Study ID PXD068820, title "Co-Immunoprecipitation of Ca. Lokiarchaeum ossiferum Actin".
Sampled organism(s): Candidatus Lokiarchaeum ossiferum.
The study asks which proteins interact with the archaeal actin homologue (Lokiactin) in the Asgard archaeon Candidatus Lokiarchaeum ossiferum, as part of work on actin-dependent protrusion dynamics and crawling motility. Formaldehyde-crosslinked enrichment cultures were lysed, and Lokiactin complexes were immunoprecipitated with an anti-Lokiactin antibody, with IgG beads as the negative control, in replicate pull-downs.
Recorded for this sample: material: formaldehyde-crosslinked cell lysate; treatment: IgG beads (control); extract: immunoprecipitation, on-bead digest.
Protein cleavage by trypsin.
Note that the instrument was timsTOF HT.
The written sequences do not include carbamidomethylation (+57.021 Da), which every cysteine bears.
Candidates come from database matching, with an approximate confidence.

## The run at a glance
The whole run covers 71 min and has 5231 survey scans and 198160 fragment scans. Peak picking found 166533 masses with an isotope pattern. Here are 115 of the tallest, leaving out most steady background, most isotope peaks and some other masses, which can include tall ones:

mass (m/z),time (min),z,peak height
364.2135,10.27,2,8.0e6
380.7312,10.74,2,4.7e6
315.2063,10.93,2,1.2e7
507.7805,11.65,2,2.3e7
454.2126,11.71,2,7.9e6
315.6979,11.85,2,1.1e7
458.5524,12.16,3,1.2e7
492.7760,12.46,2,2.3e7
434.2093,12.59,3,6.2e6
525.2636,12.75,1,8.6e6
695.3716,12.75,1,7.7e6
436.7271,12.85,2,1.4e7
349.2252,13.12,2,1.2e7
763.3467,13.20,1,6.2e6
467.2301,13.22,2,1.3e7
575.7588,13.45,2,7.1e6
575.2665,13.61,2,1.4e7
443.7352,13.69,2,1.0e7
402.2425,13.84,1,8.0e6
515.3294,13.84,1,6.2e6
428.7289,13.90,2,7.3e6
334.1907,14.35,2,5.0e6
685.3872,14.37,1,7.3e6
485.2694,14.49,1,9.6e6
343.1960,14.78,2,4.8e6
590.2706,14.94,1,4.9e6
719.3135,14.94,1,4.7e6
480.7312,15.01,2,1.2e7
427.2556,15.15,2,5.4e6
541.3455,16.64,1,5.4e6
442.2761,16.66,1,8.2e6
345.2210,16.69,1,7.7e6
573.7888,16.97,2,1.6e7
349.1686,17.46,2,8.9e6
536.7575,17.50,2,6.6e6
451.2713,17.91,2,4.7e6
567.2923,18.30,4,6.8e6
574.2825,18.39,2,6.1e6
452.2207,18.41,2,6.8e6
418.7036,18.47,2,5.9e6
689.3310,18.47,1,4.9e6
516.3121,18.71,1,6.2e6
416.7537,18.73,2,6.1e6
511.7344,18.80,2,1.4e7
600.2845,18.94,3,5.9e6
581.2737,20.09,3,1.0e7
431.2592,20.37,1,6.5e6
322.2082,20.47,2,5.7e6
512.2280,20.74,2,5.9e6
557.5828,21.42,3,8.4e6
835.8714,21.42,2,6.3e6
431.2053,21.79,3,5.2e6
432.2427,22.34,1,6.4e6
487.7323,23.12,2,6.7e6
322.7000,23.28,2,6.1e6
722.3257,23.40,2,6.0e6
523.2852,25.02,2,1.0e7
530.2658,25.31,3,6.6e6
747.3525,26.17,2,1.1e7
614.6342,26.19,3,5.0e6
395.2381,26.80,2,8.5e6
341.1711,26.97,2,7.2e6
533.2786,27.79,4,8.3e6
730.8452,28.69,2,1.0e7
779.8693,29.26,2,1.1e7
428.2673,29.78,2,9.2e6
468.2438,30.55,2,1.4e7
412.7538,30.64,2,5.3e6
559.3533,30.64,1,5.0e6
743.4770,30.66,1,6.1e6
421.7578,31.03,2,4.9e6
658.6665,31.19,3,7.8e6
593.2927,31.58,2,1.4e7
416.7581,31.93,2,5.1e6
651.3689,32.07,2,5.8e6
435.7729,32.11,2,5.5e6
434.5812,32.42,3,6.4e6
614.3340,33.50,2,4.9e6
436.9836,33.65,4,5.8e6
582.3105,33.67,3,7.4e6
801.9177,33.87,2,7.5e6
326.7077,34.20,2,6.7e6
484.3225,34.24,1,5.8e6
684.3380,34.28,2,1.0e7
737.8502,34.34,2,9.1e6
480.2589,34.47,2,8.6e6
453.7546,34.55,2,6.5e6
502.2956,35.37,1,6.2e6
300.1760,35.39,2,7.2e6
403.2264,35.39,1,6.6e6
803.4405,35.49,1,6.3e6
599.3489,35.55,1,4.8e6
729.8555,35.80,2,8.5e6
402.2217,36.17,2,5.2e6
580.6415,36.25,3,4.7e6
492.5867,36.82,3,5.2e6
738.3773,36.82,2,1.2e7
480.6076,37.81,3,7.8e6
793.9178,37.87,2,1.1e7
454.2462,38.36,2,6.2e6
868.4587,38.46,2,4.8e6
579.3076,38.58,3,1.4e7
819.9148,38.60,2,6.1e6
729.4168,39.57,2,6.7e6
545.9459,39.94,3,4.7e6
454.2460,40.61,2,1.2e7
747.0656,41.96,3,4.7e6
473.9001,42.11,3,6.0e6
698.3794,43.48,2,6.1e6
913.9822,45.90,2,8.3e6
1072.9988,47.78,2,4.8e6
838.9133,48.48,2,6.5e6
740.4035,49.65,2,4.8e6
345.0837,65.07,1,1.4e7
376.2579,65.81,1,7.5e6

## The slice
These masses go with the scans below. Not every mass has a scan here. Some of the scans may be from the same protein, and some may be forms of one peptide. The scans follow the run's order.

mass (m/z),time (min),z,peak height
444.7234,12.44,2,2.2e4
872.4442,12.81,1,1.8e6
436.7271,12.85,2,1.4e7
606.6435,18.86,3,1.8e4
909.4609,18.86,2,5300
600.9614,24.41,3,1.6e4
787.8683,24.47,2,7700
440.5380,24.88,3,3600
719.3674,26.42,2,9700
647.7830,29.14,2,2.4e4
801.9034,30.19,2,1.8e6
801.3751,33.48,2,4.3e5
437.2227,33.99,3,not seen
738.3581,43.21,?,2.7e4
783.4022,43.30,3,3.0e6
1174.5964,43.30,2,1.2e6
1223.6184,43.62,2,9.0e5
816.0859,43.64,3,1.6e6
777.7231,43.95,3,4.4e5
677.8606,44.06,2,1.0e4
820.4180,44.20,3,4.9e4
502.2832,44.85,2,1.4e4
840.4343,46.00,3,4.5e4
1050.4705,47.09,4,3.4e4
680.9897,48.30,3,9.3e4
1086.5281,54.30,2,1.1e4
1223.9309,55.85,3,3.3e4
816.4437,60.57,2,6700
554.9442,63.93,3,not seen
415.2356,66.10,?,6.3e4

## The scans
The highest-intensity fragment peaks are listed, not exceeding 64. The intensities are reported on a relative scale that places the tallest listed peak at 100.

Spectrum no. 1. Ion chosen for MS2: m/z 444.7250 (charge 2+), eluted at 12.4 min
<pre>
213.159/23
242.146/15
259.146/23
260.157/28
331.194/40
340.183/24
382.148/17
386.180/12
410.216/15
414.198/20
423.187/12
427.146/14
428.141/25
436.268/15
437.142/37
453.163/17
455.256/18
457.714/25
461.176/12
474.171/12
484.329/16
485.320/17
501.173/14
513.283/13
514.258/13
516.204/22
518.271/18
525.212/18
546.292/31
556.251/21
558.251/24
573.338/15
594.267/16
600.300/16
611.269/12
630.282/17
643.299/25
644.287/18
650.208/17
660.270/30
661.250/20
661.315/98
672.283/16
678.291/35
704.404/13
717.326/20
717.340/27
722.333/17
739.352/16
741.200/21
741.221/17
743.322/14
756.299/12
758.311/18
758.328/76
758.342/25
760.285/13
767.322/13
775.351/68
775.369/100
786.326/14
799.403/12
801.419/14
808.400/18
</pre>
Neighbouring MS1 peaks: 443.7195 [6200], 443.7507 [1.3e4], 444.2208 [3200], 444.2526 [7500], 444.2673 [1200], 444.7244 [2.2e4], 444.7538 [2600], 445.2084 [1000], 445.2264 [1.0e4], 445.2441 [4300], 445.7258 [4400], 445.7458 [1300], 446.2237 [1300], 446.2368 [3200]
Marked peaks:
260.157 → y2 +P[+15.9949]K
331.194 → y3 +A
546.292 → y5 +SQ
661.315 → y6 +D
775.351 → y7 +N
558.251 → b5
643.299 → y6-H2O
644.287 → y6-NH3
758.328 → y7-NH3
611.269 → b6-H2O
Call: LNDSQAP[+15.9949]K
Posterior probability: 0.70
Also possible: another sequence or form [0.30]
Protein: Immunoglobulin G-binding protein A (spa, P38507, Staphylococcus aureus), a common contaminant, if the peptide is right

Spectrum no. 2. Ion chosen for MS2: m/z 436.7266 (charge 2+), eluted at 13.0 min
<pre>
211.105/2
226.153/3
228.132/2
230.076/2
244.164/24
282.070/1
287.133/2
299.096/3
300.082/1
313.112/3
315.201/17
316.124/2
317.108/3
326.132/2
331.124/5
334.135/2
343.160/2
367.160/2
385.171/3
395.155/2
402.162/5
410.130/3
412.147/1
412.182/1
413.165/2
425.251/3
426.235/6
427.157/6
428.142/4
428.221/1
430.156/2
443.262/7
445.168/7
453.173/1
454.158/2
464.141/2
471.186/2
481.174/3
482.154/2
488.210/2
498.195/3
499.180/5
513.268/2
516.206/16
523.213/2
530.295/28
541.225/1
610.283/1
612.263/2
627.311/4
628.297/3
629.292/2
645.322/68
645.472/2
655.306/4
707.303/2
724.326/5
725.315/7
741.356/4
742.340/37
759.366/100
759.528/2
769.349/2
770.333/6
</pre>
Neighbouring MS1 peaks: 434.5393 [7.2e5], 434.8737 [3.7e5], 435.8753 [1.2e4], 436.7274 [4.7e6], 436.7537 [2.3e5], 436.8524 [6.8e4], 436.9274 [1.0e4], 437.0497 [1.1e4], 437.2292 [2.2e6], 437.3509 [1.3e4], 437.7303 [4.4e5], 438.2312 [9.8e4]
Marked peaks:
244.164 → y2 +PK
315.201 → y3 +A
443.262 → y4 +Q
530.295 → y5 +S
645.322 → y6 +D
759.366 → y7 +N
228.132 → b2 +LN
343.160 → b3 +D
629.292 → b6 +SQA
226.153 → y2-H2O
425.251 → y4-H2O
426.235 → y4-NH3
513.268 → y5-NH3
627.311 → y6-H2O
628.297 → y6-NH3
741.356 → y7-H2O
742.340 → y7-NH3
211.105 → b2-NH3
326.132 → b3-NH3
412.182 → b4-H2O
413.165 → b4-NH3
541.225 → b5-NH3
612.263 → b6-NH3
428.221 → p-NH3++
230.076 → int. ND
313.112 → int. DSQ-H2O
317.108 → int. NDS
331.124 → int. DSQ
402.162 → int. DSQA
445.168 → int. NDSQ
Call: LNDSQAPK
Posterior probability: 0.99
Also possible: none
Protein: Immunoglobulin G-binding protein A (spa, P38507, Staphylococcus aureus), a common contaminant

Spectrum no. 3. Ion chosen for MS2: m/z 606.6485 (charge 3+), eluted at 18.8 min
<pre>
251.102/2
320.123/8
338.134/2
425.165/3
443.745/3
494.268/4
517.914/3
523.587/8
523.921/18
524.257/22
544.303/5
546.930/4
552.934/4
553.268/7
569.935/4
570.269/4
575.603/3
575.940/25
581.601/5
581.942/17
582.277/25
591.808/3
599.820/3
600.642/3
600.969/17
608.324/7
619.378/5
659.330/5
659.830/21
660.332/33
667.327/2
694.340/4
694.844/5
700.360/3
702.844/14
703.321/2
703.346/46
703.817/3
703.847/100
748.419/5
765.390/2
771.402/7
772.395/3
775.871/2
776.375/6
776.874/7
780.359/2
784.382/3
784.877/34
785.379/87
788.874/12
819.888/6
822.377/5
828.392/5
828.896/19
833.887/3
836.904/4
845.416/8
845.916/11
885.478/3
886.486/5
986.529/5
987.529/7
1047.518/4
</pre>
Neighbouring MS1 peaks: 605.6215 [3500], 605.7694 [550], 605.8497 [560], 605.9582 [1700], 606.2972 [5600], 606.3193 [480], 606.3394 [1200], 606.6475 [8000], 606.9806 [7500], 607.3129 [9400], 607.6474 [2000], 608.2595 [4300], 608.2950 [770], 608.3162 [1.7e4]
Marked peaks:
822.377 → y7
1047.518 → y9 +PK
524.257 → y9++
667.327 → y12++ +SQA
788.874 → y14++ +NE
845.416 → y15++ +L
700.360 → b6
771.402 → b7 +A
591.808 → b11++
780.359 → y14-NH3++
836.904 → y15-NH3++
600.642 → p-H2O+++
600.969 → p-NH3+++
845.916 → y15++ 13C
Call: KLNESQAPKADNNFNK
Posterior probability: 0.90
Also possible: none
Protein: Immunoglobulin G-binding protein A (spa, P38507, Staphylococcus aureus), a common contaminant

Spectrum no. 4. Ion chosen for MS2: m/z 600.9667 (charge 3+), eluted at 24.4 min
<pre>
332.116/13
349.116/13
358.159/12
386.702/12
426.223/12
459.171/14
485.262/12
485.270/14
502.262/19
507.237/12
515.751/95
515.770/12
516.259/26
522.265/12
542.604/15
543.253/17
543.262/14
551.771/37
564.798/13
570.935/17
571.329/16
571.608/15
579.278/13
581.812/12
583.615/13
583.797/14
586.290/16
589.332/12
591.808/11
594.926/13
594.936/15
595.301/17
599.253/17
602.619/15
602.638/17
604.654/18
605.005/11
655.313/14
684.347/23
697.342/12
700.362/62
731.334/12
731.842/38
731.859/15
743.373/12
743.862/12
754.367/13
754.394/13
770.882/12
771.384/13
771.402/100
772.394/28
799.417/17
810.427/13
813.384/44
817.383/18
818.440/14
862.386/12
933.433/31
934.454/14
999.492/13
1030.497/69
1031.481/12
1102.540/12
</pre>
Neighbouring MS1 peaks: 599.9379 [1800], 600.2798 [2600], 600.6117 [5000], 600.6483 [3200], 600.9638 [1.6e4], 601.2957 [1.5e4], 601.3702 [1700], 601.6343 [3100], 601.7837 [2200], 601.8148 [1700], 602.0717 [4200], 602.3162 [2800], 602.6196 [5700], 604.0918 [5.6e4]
Compared with scan 3, the neutral mass is about 17.05 Da lighter. Recurring here: scan 3's b6, b7 and b11++.
Marked peaks:
522.265 → y4
933.433 → y8
1030.497 → y9 +P
515.751 → y9++
485.270 → b4
700.362 → b6 +SQ
771.402 → b7 +A
591.808 → b11++
697.342 → b13++ +N[-17.0265]N
770.882 → b14++ +F
507.237 → y9-NH3++
754.367 → b7-NH3
426.223 → b8-NH3++
595.301 → p-NH3+++
771.384 → b14++ 13C
Call: KLNESQAPKADN[-17.0265]NFNK
Posterior probability: 0.70
Also possible: KLNESQAPKADNN[-17.0265]FNK [0.05]; another sequence or form [0.25]
Positional isomers that this scan does not fully resolve.
Protein: Immunoglobulin G-binding protein A (spa, P38507, Staphylococcus aureus), a common contaminant, if the peptide is right

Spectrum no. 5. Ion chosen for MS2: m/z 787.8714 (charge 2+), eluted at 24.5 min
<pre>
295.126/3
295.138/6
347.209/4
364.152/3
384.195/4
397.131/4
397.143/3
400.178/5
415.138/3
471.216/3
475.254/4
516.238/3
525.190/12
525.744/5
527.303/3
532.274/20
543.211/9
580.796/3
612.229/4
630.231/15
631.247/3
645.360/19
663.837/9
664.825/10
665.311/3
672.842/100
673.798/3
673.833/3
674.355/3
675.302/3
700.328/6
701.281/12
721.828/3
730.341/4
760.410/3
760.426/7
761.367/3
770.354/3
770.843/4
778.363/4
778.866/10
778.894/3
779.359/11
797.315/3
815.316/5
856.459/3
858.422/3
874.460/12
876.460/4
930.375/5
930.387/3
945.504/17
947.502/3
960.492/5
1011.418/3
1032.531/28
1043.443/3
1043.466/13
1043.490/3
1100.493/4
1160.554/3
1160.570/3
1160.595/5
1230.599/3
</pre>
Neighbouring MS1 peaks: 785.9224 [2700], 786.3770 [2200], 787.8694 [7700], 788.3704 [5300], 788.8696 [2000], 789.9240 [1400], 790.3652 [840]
Marked peaks: no ion series assigned
Call: unidentified

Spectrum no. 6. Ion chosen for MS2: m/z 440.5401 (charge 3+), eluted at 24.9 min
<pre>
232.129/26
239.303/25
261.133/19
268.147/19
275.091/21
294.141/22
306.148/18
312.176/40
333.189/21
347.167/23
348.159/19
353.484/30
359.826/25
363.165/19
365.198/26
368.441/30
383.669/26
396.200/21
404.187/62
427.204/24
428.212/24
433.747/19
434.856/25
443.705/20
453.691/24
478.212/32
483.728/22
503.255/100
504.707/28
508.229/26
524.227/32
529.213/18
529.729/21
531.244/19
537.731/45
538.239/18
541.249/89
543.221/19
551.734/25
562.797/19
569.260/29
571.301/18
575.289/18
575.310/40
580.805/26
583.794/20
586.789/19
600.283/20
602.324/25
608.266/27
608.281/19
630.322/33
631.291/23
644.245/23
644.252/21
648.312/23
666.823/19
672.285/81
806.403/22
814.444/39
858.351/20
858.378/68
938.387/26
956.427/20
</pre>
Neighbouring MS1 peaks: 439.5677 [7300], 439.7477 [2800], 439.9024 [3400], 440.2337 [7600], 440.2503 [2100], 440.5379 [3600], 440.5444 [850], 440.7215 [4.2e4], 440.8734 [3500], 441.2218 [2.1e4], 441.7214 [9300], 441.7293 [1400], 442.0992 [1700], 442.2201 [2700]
Marked peaks:
312.176 → y2 +HR
427.204 → y3 +D
541.249 → y4 +N
672.285 → y5 +M
858.378 → y6 +W
478.212 → y7++ +P
365.198 → b3 +NLH
524.227 → y4-NH3
938.387 → y7-NH3
537.731 → y8-H2O++
538.239 → y8-NH3++
630.322 → b5-H2O
631.291 → b5-NH3
434.856 → p-NH3+++
644.252 → int. PWMND
Call: NLHPWMNDHR
Posterior probability: 0.99
Also possible: none
Protein: N-acetyltransferase domain-containing protein (NEF87_003983, A0ABY6HVZ4)

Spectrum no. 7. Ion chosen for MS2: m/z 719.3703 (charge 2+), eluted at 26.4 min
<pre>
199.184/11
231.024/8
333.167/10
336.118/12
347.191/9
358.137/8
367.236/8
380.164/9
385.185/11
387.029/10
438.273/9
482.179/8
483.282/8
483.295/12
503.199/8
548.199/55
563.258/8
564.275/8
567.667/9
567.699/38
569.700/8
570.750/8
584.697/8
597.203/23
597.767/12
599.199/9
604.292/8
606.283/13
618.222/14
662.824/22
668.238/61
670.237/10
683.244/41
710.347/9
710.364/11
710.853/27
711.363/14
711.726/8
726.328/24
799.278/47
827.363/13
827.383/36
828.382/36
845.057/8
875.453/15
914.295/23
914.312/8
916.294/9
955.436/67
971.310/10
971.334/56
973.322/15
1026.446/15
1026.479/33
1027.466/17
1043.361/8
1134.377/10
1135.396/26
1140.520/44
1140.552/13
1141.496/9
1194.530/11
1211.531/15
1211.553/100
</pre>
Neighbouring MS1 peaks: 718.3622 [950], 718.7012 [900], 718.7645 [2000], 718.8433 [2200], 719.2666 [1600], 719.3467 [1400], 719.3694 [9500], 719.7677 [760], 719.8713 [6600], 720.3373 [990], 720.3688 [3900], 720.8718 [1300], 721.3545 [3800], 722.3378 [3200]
Marked peaks:
563.258 → y5
726.328 → y6 +Y
827.383 → y7 +T
955.436 → y8 +Q
1026.479 → y9 +A
1140.520 → y10 +N
1211.553 → y11 +A
606.283 → y11++
662.824 → y12++ +I
483.295 → b5
875.453 → b8 +QTY
1194.530 → y11-NH3
597.767 → y11-NH3++
199.184 → a2
710.364 → p-H2O++
710.853 → p-NH3++
385.185 → int. ANAQ
828.382 → y7 13C
Call: IIANAQTYETEGK
Posterior probability: 0.99
Also possible: none
Protein: aminomethyltransferase (NEF87_002430, A0ABY6HRW2)

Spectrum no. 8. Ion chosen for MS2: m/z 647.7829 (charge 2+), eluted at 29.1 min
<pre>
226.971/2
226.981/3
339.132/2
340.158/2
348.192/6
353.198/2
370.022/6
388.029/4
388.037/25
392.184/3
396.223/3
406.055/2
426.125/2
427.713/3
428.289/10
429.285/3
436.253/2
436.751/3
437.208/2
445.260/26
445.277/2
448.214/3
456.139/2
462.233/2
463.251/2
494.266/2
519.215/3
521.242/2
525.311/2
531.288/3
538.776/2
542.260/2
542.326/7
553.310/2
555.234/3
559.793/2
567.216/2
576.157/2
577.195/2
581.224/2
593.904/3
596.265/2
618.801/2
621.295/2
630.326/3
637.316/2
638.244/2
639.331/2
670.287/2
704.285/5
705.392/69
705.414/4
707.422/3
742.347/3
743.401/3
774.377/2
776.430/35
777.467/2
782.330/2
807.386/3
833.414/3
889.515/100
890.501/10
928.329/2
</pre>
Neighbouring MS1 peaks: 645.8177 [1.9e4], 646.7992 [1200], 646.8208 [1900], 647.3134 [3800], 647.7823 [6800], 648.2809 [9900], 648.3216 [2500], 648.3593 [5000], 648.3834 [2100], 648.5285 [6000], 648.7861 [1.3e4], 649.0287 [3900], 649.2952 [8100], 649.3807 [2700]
Marked peaks: no ion series assigned
Call: unknown

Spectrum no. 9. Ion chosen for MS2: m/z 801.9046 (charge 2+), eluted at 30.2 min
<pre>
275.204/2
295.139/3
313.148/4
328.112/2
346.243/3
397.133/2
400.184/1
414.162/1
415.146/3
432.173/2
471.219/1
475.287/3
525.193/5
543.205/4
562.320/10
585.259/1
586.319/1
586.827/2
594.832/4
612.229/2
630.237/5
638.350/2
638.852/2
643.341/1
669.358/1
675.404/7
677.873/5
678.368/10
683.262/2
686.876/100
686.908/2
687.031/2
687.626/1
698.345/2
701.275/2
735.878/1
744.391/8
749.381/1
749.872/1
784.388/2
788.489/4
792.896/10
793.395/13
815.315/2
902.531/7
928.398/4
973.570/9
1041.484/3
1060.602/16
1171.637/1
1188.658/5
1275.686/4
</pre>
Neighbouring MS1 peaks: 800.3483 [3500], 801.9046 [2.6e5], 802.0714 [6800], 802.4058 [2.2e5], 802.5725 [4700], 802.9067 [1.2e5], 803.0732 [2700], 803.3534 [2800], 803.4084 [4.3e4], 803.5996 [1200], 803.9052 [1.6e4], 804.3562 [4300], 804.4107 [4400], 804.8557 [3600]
Marked peaks:
275.204 → y2 +KK
346.243 → y3 +A
973.570 → y9
1060.602 → y10 +S
1188.658 → y11 +Q
594.832 → y11++
1275.686 → y12 +S
638.350 → y12++
686.876 → y13++ +P
744.391 → y14++ +D
328.112 → b3 +DDP
415.146 → b4 +S
543.205 → b5 +Q
630.237 → b6 +S
1171.637 → y11-NH3
586.319 → y11-NH3++
677.873 → y13-H2O++
678.368 → y13-NH3++
735.878 → y14-NH3++
397.133 → b4-H2O
525.193 → b5-H2O
612.229 → b6-H2O
792.896 → p-H2O++
793.395 → p-NH3++
295.139 → int. PSQ-H2O
313.148 → int. PSQ
400.184 → int. PSQS
638.852 → y12++ 13C
Call: DDPSQSTNVLGE[+14.0157]AKK
Posterior probability: 0.40
Also possible: another sequence or form [0.60]
Protein: Immunoglobulin G-binding protein A (spa, P38507, Staphylococcus aureus), a common contaminant, if the peptide is right

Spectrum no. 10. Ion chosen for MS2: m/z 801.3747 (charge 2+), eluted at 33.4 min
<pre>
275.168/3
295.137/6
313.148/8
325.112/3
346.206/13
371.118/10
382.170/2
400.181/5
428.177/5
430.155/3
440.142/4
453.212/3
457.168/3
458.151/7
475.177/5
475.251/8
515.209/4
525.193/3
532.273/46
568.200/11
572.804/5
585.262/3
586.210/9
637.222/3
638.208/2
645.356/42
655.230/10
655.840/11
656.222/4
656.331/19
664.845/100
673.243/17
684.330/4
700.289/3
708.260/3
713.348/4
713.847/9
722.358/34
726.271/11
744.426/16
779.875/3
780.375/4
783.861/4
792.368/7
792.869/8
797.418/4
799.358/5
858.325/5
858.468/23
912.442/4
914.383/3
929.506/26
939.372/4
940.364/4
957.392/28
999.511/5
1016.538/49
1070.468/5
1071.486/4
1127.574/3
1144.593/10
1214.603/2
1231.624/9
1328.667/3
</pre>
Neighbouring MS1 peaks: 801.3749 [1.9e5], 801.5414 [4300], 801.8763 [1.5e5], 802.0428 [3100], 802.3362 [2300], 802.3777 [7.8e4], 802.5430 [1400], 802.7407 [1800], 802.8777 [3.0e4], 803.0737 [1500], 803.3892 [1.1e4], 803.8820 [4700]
Marked peaks:
275.168 → y2 +QK
346.206 → y3 +A
475.251 → y4 +E
532.273 → y5 +G
645.356 → y6 +L
744.426 → y7 +V
858.468 → y8 +N
929.506 → y9 +A
1016.538 → y10 +S
1144.593 → y11 +Q
572.804 → y11++
1231.624 → y12 +S
1328.667 → y13 +P
664.845 → y13++
722.358 → y14++ +D
371.118 → b3 +[+43.0058]-DDP
458.151 → b4 +S
586.210 → b5 +Q
673.243 → b6 +S
858.325 → b8 +AN
957.392 → b9 +V
1070.468 → b10 +L
999.511 → y10-NH3
1127.574 → y11-NH3
1214.603 → y12-NH3
655.840 → y13-H2O++
656.331 → y13-NH3++
713.348 → y14-H2O++
713.847 → y14-NH3++
440.142 → b4-H2O
568.200 → b5-H2O
655.230 → b6-H2O
656.222 → b6-NH3
726.271 → b7-H2O
939.372 → b9-H2O
940.364 → b9-NH3
430.155 → a4
792.368 → p-H2O++
792.869 → p-NH3++
295.137 → int. PSQ-H2O
313.148 → int. PSQ
400.181 → int. PSQS
428.177 → int. DPSQ
585.262 → int. PSQSAN
Call: [+43.0058]-DDPSQSANVLGEAQK
Posterior probability: 0.85
Also possible: another sequence or form [0.15]
Protein: Immunoglobulin G-binding protein A (spa, P38507, Staphylococcus aureus), a common contaminant

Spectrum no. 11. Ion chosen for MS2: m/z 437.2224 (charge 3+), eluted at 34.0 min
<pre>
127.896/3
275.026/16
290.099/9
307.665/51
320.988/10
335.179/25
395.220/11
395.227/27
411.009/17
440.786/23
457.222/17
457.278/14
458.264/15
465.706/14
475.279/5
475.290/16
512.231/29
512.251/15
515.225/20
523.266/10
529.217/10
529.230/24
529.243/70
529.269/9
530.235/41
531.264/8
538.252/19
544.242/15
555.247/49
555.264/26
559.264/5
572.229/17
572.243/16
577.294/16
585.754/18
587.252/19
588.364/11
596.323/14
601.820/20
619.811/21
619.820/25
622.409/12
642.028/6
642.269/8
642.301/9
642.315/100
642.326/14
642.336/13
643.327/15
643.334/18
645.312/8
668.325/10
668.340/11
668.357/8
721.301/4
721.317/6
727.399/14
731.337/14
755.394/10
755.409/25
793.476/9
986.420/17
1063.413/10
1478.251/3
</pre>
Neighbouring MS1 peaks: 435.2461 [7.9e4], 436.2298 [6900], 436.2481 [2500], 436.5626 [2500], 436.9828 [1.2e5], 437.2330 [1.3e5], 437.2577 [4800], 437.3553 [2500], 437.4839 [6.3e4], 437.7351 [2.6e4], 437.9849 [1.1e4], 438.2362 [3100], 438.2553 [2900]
Marked peaks: no ion series assigned
Call: unknown

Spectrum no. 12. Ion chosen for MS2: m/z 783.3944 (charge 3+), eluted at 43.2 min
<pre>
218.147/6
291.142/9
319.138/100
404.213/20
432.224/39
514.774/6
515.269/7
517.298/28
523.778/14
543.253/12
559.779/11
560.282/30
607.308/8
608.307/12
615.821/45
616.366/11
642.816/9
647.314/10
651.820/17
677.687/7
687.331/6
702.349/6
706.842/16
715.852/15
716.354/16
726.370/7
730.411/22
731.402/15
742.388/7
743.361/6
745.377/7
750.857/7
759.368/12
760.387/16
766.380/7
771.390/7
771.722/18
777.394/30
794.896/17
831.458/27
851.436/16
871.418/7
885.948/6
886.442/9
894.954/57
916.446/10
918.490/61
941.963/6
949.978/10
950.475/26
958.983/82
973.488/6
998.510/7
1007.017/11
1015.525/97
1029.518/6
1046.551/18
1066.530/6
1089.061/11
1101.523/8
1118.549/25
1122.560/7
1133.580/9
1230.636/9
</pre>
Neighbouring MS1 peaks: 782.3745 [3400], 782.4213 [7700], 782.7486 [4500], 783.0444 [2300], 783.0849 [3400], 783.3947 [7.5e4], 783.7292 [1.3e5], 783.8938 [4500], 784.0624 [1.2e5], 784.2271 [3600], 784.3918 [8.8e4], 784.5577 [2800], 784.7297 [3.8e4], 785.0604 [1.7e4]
Marked peaks:
218.147 → y2 +AK
404.213 → y4 +GE
517.298 → y5 +L
616.366 → y6 +V
730.411 → y7 +N
831.458 → y8 +T
918.490 → y9 +S
1046.551 → y10 +Q
523.778 → y10++
1133.580 → y11 +S
1230.636 → y12 +P
615.821 → y12++
794.896 → y15++ +KDD
851.436 → y16++ +L
894.954 → y17++ +S
958.983 → y18++ +Q
1015.525 → y19++ +I
1089.061 → y20++ +F
726.370 → y20+++
745.377 → y21+++ +G
319.138 → b3 +NGF
432.224 → b4 +I
560.282 → b5 +Q
647.314 → b6 +S
1118.549 → b10
559.779 → b10++
608.307 → b11++ +P
651.820 → b12++ +S
715.852 → b13++ +Q
759.368 → b14++ +S
916.446 → b17++ +TNV
1029.518 → y10-NH3
514.774 → y10-H2O++
515.269 → y10-NH3++
607.308 → y12-NH3++
885.948 → y17-H2O++
886.442 → y17-NH3++
949.978 → y18-H2O++
950.475 → y18-NH3++
1007.017 → y19-NH3++
543.253 → b5-NH3
742.388 → b7-H2O
642.816 → b12-H2O++
706.842 → b13-H2O++
750.857 → b14-NH3++
291.142 → a3
777.394 → p-H2O+++
716.354 → b13++ 13C
Call: NGFIQSLKDDPSQSTNVLGEAK
Posterior probability: 0.99
Also possible: none
Protein: Immunoglobulin G-binding protein A (spa, P38507, Staphylococcus aureus), a common contaminant

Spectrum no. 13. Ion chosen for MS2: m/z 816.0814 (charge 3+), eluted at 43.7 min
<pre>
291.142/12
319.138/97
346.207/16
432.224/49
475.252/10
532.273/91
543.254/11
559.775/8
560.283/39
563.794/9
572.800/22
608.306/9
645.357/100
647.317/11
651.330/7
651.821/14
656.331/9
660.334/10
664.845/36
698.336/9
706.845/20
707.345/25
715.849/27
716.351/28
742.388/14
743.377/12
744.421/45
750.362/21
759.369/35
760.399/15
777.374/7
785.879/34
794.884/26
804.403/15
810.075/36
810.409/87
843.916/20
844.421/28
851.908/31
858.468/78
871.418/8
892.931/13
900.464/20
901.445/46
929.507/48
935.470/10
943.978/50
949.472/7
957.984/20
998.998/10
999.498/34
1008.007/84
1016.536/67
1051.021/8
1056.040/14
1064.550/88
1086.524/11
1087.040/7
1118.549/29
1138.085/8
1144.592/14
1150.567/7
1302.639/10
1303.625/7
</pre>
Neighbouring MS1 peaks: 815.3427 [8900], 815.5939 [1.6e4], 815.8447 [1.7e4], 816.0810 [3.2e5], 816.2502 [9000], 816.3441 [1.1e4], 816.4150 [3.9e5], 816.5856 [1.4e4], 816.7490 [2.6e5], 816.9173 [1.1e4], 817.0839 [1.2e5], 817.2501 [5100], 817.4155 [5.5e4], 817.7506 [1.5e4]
Relative to scan 10, the neutral mass is about 844.49 Da heavier. Shared peaks include that scan's y6, y7, y8, y9, y10, y11, y11++ and y13++. Shifted by that mass: that scan's b4 to 1302.639 (b12 here).
Marked peaks:
346.207 → y3 +AQK
475.252 → y4 +E
532.273 → y5 +G
645.357 → y6 +L
744.421 → y7 +V
858.468 → y8 +N
929.507 → y9 +A
1016.536 → y10 +S
1144.592 → y11 +Q
572.800 → y11++
664.845 → y13++ +PS
843.916 → y16++ +KDD
900.464 → y17++ +L
943.978 → y18++ +S
1008.007 → y19++ +Q
1064.550 → y20++ +I
1138.085 → y21++ +F
319.138 → b3 +NGF
432.224 → b4 +I
560.283 → b5 +Q
647.317 → b6 +S
760.399 → b7 +L
1118.549 → b10 +KDD
559.775 → b10++
608.306 → b11++ +P
1302.639 → b12 +S
651.821 → b12++
715.849 → b13++ +Q
759.369 → b14++ +S
794.884 → b15++ +A
851.908 → b16++ +N
901.445 → b17++ +V
957.984 → b18++ +L
1051.021 → b20++ +GE
1086.524 → b21++ +A
1150.567 → b22++ +Q
563.794 → y11-H2O++
656.331 → y13-NH3++
935.470 → y18-NH3++
998.998 → y19-H2O++
1056.040 → y20-NH3++
543.254 → b5-NH3
742.388 → b7-H2O
743.377 → b7-NH3
706.845 → b13-H2O++
707.345 → b13-NH3++
750.362 → b14-H2O++
785.879 → b15-H2O++
892.931 → b17-NH3++
949.472 → b18-NH3++
291.142 → a3
810.075 → p-H2O+++
810.409 → p-NH3+++
716.351 → b13++ 13C
844.421 → y16++ 13C
Call: NGFIQSLKDDPSQSANVLGEAQK
Posterior probability: 0.99
Also possible: none
Protein: Immunoglobulin G-binding protein A (spa, P38507, Staphylococcus aureus), a common contaminant

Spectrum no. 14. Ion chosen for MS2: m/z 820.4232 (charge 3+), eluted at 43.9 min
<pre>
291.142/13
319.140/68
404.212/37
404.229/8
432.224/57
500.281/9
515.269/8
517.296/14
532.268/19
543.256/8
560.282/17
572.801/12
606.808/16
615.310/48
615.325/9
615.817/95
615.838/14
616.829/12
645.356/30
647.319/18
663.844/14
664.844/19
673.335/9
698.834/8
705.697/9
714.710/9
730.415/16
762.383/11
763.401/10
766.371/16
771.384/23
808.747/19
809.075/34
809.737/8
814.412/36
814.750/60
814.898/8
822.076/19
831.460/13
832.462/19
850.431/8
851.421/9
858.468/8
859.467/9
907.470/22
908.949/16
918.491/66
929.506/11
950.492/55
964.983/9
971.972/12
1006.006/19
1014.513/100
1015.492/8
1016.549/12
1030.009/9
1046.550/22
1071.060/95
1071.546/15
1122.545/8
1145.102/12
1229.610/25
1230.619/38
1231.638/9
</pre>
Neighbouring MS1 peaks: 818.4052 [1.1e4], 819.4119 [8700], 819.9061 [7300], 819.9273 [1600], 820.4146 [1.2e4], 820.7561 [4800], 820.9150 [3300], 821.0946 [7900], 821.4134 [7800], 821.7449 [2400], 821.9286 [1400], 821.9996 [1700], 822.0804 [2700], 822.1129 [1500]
Marked peaks:
850.431 → y16++
950.492 → y18++ +SL
1014.513 → y19++ +Q
1071.060 → y20++ +I
763.401 → y21+++ +F
319.140 → b3 +NGF
432.224 → b4 +I
560.282 → b5 +Q
647.319 → b6 +S
1006.006 → y19-NH3++
543.256 → b5-NH3
291.142 → a3
404.229 → a4
814.412 → p-H2O+++
814.750 → p-NH3+++
Call: NGFIQSLKDDPSQSTN[-17.0265]VLGEAKK
Posterior probability: 0.25
Also possible: NGFIQSLKDDPSQ[-17.0265]STNVLGEAKK [0.10]; another sequence or form [0.65]
Positional isomers that this scan does not fully resolve.
Protein: Immunoglobulin G-binding protein A (spa, P38507, Staphylococcus aureus), a common contaminant, if the peptide is right

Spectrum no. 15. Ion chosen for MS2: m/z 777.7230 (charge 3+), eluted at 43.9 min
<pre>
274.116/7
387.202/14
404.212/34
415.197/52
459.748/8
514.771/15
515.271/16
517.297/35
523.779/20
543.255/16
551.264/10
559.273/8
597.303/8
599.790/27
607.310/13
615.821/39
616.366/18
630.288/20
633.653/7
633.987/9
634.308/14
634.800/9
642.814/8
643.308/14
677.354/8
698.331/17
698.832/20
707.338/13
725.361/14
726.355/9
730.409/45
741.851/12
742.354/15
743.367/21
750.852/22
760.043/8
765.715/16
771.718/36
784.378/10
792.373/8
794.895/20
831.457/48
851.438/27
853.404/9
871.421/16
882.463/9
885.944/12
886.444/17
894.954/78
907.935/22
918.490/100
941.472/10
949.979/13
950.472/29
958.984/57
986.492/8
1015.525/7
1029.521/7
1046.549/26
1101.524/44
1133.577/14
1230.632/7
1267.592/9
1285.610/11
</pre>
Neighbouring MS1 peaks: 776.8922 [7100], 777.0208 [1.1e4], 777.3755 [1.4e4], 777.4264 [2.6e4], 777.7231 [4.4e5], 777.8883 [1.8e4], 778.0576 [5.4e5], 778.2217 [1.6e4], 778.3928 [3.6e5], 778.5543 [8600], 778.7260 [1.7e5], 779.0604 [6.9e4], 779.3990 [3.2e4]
Relative to scan 12, the neutral mass is about 17.01 Da lighter. Shared peaks include that scan's y11, y12, y12++, y15++, y16++, y17++, y18++ and y19++. Shifted by that mass, divided by the ion's charge: scan 12's b5 to 543.255, b6 to 630.288, b10 to 1101.524, b10++ to 551.264, b11++ to 599.790.
Marked peaks:
404.212 → y4
517.297 → y5 +L
616.366 → y6 +V
730.409 → y7 +N
831.457 → y8 +T
918.490 → y9 +S
459.748 → y9++
1046.549 → y10 +Q
523.779 → y10++
1133.577 → y11 +S
1230.632 → y12 +P
615.821 → y12++
794.895 → y15++ +KDD
851.438 → y16++ +L
894.954 → y17++ +S
958.984 → y18++ +Q
1015.525 → y19++ +I
677.354 → y19+++
415.197 → b4
543.255 → b5 +Q
630.288 → b6 +S
743.367 → b7 +L
986.492 → b9 +KD
1101.524 → b10 +D
551.264 → b10++
599.790 → b11++ +P
1285.610 → b12 +S
643.308 → b12++
707.338 → b13++ +Q
750.852 → b14++ +S
907.935 → b17++ +TNV
1029.521 → y10-NH3
514.771 → y10-H2O++
515.271 → y10-NH3++
607.310 → y12-NH3++
885.944 → y17-H2O++
886.444 → y17-NH3++
949.979 → y18-H2O++
950.472 → y18-NH3++
725.361 → b7-H2O
1267.592 → b12-H2O
634.308 → b12-H2O++
634.800 → b12-NH3++
698.331 → b13-H2O++
741.851 → b14-H2O++
792.373 → b15-H2O++
274.116 → a3
387.202 → a4
771.718 → p-H2O+++
698.832 → b13-H2O++ 13C
742.354 → b14-H2O++ 13C
Call: N[-17.0265]GFIQSLKDDPSQSTNVLGEAK
Posterior probability: 0.70
Also possible: another sequence or form [0.30]
Protein: Immunoglobulin G-binding protein A (spa, P38507, Staphylococcus aureus), a common contaminant, if the peptide is right

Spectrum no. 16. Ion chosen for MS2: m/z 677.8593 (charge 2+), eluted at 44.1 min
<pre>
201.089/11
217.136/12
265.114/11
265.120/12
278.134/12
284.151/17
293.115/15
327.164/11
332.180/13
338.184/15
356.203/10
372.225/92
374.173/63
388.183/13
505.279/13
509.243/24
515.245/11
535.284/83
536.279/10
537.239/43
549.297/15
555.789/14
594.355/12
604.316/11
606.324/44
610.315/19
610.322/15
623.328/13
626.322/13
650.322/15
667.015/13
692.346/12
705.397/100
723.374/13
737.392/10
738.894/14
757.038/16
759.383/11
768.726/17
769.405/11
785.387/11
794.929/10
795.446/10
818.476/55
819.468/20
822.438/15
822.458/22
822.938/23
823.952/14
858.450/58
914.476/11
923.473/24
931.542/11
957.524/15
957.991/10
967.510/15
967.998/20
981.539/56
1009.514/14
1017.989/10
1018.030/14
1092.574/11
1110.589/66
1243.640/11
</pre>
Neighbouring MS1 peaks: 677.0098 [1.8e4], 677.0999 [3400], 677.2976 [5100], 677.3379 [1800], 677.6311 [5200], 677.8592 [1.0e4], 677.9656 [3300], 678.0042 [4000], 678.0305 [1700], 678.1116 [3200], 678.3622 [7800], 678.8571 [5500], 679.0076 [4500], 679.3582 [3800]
Marked peaks:
372.225 → y3 +PQK
535.284 → y4 +Y
606.324 → y5 +A
705.397 → y6 +V
818.476 → y7 +I
981.539 → y8 +Y
1110.589 → y9 +E
555.789 → y9++
374.173 → b3 +LME
537.239 → b4 +Y
650.322 → b5 +I
1092.574 → y9-H2O
217.136 → a2
509.243 → a4
265.120 → int. EY-CO
293.115 → int. EY
Call: LMEYIVAYPQK
Posterior probability: 0.99
Also possible: none
Protein: Uncharacterized protein (NEF87_002734, A0ABY6HSG6)

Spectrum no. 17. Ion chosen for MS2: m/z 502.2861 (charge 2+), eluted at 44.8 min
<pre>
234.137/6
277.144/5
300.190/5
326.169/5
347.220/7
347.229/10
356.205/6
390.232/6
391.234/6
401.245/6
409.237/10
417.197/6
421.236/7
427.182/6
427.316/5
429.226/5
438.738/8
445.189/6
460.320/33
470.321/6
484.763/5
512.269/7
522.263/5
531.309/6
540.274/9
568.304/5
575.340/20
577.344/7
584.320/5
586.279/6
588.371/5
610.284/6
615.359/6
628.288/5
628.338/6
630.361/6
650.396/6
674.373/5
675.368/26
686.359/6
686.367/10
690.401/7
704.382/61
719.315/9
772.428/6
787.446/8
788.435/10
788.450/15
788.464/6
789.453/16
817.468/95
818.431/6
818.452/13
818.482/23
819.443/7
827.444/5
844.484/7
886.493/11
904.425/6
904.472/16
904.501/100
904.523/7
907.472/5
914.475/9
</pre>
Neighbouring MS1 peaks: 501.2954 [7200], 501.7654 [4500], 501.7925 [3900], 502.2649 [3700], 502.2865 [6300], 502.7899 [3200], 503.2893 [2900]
Marked peaks:
347.229 → y3 +SLK
460.320 → y4 +L
575.340 → y5 +D
704.382 → y6 +E
817.468 → y7 +L
409.237 → y7++
904.501 → y8 +S
300.190 → b3 +VSL
686.367 → y6-H2O
886.493 → y8-H2O
Call: VSLEDLSLK
Posterior probability: 0.99
Also possible: none
Protein: aminomethyltransferase (NEF87_002430, A0ABY6HRW2)

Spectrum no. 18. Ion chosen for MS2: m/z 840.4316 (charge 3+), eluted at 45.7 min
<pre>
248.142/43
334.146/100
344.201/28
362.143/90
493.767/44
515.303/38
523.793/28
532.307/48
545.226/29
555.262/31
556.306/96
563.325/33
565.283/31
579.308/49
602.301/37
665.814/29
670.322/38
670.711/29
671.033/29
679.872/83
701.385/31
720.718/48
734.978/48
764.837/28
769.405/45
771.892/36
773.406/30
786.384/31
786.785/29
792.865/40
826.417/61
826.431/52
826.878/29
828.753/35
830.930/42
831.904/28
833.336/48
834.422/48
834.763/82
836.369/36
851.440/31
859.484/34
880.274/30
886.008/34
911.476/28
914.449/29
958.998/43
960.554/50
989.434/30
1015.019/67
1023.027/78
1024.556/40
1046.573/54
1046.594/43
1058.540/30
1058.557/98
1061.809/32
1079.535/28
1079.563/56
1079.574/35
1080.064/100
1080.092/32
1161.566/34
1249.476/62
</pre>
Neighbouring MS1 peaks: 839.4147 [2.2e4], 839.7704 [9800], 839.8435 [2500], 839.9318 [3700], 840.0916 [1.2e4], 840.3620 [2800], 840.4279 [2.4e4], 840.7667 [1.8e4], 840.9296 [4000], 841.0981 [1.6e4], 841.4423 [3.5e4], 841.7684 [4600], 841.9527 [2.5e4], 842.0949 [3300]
Marked peaks: no ion series assigned
Call: no confident match

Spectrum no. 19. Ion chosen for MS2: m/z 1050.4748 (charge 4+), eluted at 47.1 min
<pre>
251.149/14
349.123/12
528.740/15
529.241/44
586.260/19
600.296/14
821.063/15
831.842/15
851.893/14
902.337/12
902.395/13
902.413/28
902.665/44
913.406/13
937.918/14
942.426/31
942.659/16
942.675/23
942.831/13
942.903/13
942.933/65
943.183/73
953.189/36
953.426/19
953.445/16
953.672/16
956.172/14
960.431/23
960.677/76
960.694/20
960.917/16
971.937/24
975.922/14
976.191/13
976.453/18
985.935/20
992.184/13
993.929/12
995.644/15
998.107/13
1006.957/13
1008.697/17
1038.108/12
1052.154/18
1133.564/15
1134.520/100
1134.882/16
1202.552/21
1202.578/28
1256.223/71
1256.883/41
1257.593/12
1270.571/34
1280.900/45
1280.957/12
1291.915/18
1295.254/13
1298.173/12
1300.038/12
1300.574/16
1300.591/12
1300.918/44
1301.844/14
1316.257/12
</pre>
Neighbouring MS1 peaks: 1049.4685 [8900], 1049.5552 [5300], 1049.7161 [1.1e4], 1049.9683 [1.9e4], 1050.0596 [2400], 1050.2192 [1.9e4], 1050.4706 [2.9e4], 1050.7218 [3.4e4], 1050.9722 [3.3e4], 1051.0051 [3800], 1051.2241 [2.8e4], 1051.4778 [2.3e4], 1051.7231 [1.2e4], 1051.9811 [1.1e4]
Marked peaks: no ion series assigned
Call: unknown

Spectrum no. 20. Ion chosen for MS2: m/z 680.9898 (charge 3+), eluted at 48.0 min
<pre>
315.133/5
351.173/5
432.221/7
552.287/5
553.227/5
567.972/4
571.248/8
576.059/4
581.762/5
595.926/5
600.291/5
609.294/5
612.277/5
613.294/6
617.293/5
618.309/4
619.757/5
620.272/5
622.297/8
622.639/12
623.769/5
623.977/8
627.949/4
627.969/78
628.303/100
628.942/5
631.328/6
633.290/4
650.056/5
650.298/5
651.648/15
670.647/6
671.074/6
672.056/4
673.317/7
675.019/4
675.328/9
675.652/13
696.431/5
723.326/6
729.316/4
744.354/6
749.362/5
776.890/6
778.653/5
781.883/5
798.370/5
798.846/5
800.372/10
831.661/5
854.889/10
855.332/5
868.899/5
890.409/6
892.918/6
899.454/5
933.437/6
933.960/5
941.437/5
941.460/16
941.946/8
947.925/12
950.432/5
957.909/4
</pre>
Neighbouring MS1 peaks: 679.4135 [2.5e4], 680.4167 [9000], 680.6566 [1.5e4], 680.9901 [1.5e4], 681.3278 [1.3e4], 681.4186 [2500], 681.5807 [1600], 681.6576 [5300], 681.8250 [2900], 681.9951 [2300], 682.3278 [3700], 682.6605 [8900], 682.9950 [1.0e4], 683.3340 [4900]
Marked peaks: no ion series assigned
Call: unidentified

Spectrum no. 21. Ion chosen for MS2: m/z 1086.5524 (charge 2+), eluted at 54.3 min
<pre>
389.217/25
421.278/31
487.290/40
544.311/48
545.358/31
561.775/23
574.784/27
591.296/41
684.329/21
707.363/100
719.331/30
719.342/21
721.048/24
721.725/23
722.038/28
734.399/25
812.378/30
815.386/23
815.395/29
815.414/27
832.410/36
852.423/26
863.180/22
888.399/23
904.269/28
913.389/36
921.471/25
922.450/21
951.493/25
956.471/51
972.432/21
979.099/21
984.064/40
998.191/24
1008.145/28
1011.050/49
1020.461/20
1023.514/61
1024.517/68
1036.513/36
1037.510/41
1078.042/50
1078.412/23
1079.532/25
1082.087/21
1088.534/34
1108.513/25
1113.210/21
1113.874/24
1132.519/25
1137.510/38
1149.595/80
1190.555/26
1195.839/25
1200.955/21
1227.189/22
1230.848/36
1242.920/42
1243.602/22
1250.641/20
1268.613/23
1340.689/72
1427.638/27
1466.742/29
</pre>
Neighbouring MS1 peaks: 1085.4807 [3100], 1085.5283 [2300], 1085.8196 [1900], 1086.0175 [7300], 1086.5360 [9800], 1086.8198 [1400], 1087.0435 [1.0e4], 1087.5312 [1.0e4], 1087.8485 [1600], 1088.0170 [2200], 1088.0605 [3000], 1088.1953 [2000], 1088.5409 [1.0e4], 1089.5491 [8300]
Marked peaks:
487.290 → y5
544.311 → y6 +G
707.363 → y7 +Y
922.450 → y10 +SGA
1023.514 → y11 +T
1340.689 → y14 +GFI
956.471 → y20++
389.217 → b4
719.331 → b7 +SNE
832.410 → b8 +I
1036.513 → b10 +GF
1149.595 → b11 +I
1250.641 → b12 +T
815.395 → b8-NH3
1078.042 → p-NH3++
1024.517 → y11 13C
1037.510 → b10 13C
Call: IFAGSNEIGFITSGAYGPSVGK
Posterior probability: 0.90
Also possible: none
Protein: aminomethyltransferase (NEF87_002430, A0ABY6HRW2)

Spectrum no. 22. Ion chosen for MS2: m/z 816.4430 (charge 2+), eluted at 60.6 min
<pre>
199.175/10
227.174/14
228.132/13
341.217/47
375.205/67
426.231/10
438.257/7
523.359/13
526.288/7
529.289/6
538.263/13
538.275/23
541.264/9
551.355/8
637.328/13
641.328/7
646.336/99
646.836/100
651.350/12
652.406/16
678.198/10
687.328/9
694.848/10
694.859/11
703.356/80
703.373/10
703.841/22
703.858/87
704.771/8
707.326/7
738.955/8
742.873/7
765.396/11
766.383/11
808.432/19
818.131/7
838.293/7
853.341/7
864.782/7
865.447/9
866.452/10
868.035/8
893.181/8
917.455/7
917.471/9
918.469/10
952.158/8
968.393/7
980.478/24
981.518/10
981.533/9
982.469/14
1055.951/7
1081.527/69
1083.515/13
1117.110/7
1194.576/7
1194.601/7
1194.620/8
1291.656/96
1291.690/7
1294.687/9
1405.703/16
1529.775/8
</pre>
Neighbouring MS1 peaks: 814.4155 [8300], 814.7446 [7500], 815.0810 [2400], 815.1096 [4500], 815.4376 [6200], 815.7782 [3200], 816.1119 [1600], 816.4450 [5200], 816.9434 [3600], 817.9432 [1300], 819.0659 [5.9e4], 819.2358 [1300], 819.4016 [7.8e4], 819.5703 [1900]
Marked peaks:
375.205 → y3 +PMK
538.263 → y4 +Y
651.350 → y5 +L
766.383 → y6 +D
865.447 → y7 +V
980.478 → y8 +D
1081.527 → y9 +T
541.264 → y9++
1194.601 → y10 +L
1291.656 → y11 +P
646.336 → y11++
1405.703 → y12 +N
703.356 → y12++
227.174 → b2 +LL
341.217 → b3 +N
551.355 → b5 +PL
652.406 → b6 +T
981.533 → b9 +DVD
637.328 → y11-H2O++
694.848 → y12-NH3++
523.359 → a5
228.132 → int. LN
426.231 → int. NPLT
526.288 → int. PLTDV
646.836 → y11++ 13C
703.858 → y12++ 13C
866.452 → y7 13C
Call: LLNPLTDVDLYPMK
Posterior probability: 0.99
Also possible: none
Protein: aminomethyltransferase (NEF87_002430, A0ABY6HRW2)

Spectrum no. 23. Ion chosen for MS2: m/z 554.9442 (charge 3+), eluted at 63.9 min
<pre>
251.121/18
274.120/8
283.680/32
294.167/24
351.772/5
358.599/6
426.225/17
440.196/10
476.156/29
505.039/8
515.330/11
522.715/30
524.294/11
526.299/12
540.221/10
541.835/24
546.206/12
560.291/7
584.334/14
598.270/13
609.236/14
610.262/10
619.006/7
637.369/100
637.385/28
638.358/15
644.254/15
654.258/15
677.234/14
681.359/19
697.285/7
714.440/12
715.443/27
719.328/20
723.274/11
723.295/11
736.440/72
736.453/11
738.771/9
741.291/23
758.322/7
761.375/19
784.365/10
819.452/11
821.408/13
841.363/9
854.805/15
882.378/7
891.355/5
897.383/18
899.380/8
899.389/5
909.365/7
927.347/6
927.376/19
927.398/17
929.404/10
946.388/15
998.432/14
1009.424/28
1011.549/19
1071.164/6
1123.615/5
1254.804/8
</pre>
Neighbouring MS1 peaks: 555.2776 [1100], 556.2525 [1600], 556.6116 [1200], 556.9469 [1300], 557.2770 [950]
Marked peaks:
524.294 → y4
637.369 → y5 +L
736.440 → y6 +V
1123.615 → y9 +NSW
681.359 → y11++ +TH
540.221 → b4
654.258 → b5 +N
741.291 → b6 +S
927.376 → b7 +W
723.295 → b6-H2O
909.365 → b7-H2O
1009.424 → b8-NH3
274.120 → a2
899.380 → a7
Call: DWTHNSWVLVMFK
Posterior probability: 0.99
Also possible: none
Protein: Uncharacterized protein (NEF87_002734, A0ABY6HSG6)

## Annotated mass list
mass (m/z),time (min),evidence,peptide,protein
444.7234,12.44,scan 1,LNDSQAP[+15.9949]K (uncertain),"spa of Staphylococcus aureus, a contaminant, if the peptide is right"
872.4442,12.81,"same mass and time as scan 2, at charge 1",LNDSQAPK,"spa of Staphylococcus aureus, a contaminant"
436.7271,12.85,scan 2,LNDSQAPK,"spa of Staphylococcus aureus, a contaminant"
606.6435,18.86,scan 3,KLNESQAPKADNNFNK,"spa of Staphylococcus aureus, a contaminant"
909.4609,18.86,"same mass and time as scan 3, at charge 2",KLNESQAPKADNNFNK,"spa of Staphylococcus aureus, a contaminant"
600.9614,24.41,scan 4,KLNESQAPKADN[-17.0265]NFNK (uncertain),"spa of Staphylococcus aureus, a contaminant, if the peptide is right"
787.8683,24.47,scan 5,unknown,-
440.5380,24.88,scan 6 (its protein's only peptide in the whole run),NLHPWMNDHR,N-acetyltransferase domain-containing protein (A0ABY6HVZ4) (rests on one peptide)
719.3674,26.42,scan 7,IIANAQTYETEGK,aminomethyltransferase (A0ABY6HRW2)
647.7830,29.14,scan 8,unknown,-
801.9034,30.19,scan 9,DDPSQSTNVLGE[+14.0157]AKK (only a guess),"spa of Staphylococcus aureus, a contaminant, if the peptide is right"
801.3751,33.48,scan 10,[+43.0058]-DDPSQSANVLGEAQK,"spa of Staphylococcus aureus, a contaminant"
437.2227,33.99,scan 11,unknown,-
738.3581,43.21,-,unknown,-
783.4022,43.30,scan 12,NGFIQSLKDDPSQSTNVLGEAK,"spa of Staphylococcus aureus, a contaminant"
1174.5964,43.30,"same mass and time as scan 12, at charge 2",NGFIQSLKDDPSQSTNVLGEAK,"spa of Staphylococcus aureus, a contaminant"
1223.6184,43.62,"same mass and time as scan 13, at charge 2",NGFIQSLKDDPSQSANVLGEAQK,"spa of Staphylococcus aureus, a contaminant"
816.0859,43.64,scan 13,NGFIQSLKDDPSQSANVLGEAQK,"spa of Staphylococcus aureus, a contaminant"
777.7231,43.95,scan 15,N[-17.0265]GFIQSLKDDPSQSTNVLGEAK (uncertain),"spa of Staphylococcus aureus, a contaminant, if the peptide is right"
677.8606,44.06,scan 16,LMEYIVAYPQK,Uncharacterized protein (A0ABY6HSG6)
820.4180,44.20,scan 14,NGFIQSLKDDPSQSTN[-17.0265]VLGEAKK (only a guess),"spa of Staphylococcus aureus, a contaminant, if the peptide is right"
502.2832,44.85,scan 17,VSLEDLSLK,aminomethyltransferase (A0ABY6HRW2)
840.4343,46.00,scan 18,unknown,-
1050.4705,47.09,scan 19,unknown,-
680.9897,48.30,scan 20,unknown,-
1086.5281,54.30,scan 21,IFAGSNEIGFITSGAYGPSVGK,aminomethyltransferase (A0ABY6HRW2)
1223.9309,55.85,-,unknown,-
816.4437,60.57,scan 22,LLNPLTDVDLYPMK,aminomethyltransferase (A0ABY6HRW2)
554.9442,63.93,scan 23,DWTHNSWVLVMFK,Uncharacterized protein (A0ABY6HSG6)
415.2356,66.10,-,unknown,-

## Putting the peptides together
- Scans 2, 3, 10, 12 and 13: 5 peptides of Immunoglobulin G-binding protein A (spa, P38507, Staphylococcus aureus), a common contaminant. These scans cover residues 62-92 and 123-160 of its 508 residues. Scans 1, 4, 9, 14 and 15 may belong here too.
- Scans 7, 17, 21 and 22: 4 peptides of aminomethyltransferase (NEF87_002430, A0ABY6HRW2). These scans cover residues 113-125, 139-147, 161-174 and 318-339 of its 379 residues.
- Scans 16 and 23: 2 peptides of Uncharacterized protein (NEF87_002734, A0ABY6HSG6). These scans cover residues 67-79 and 126-136 of its 148 residues.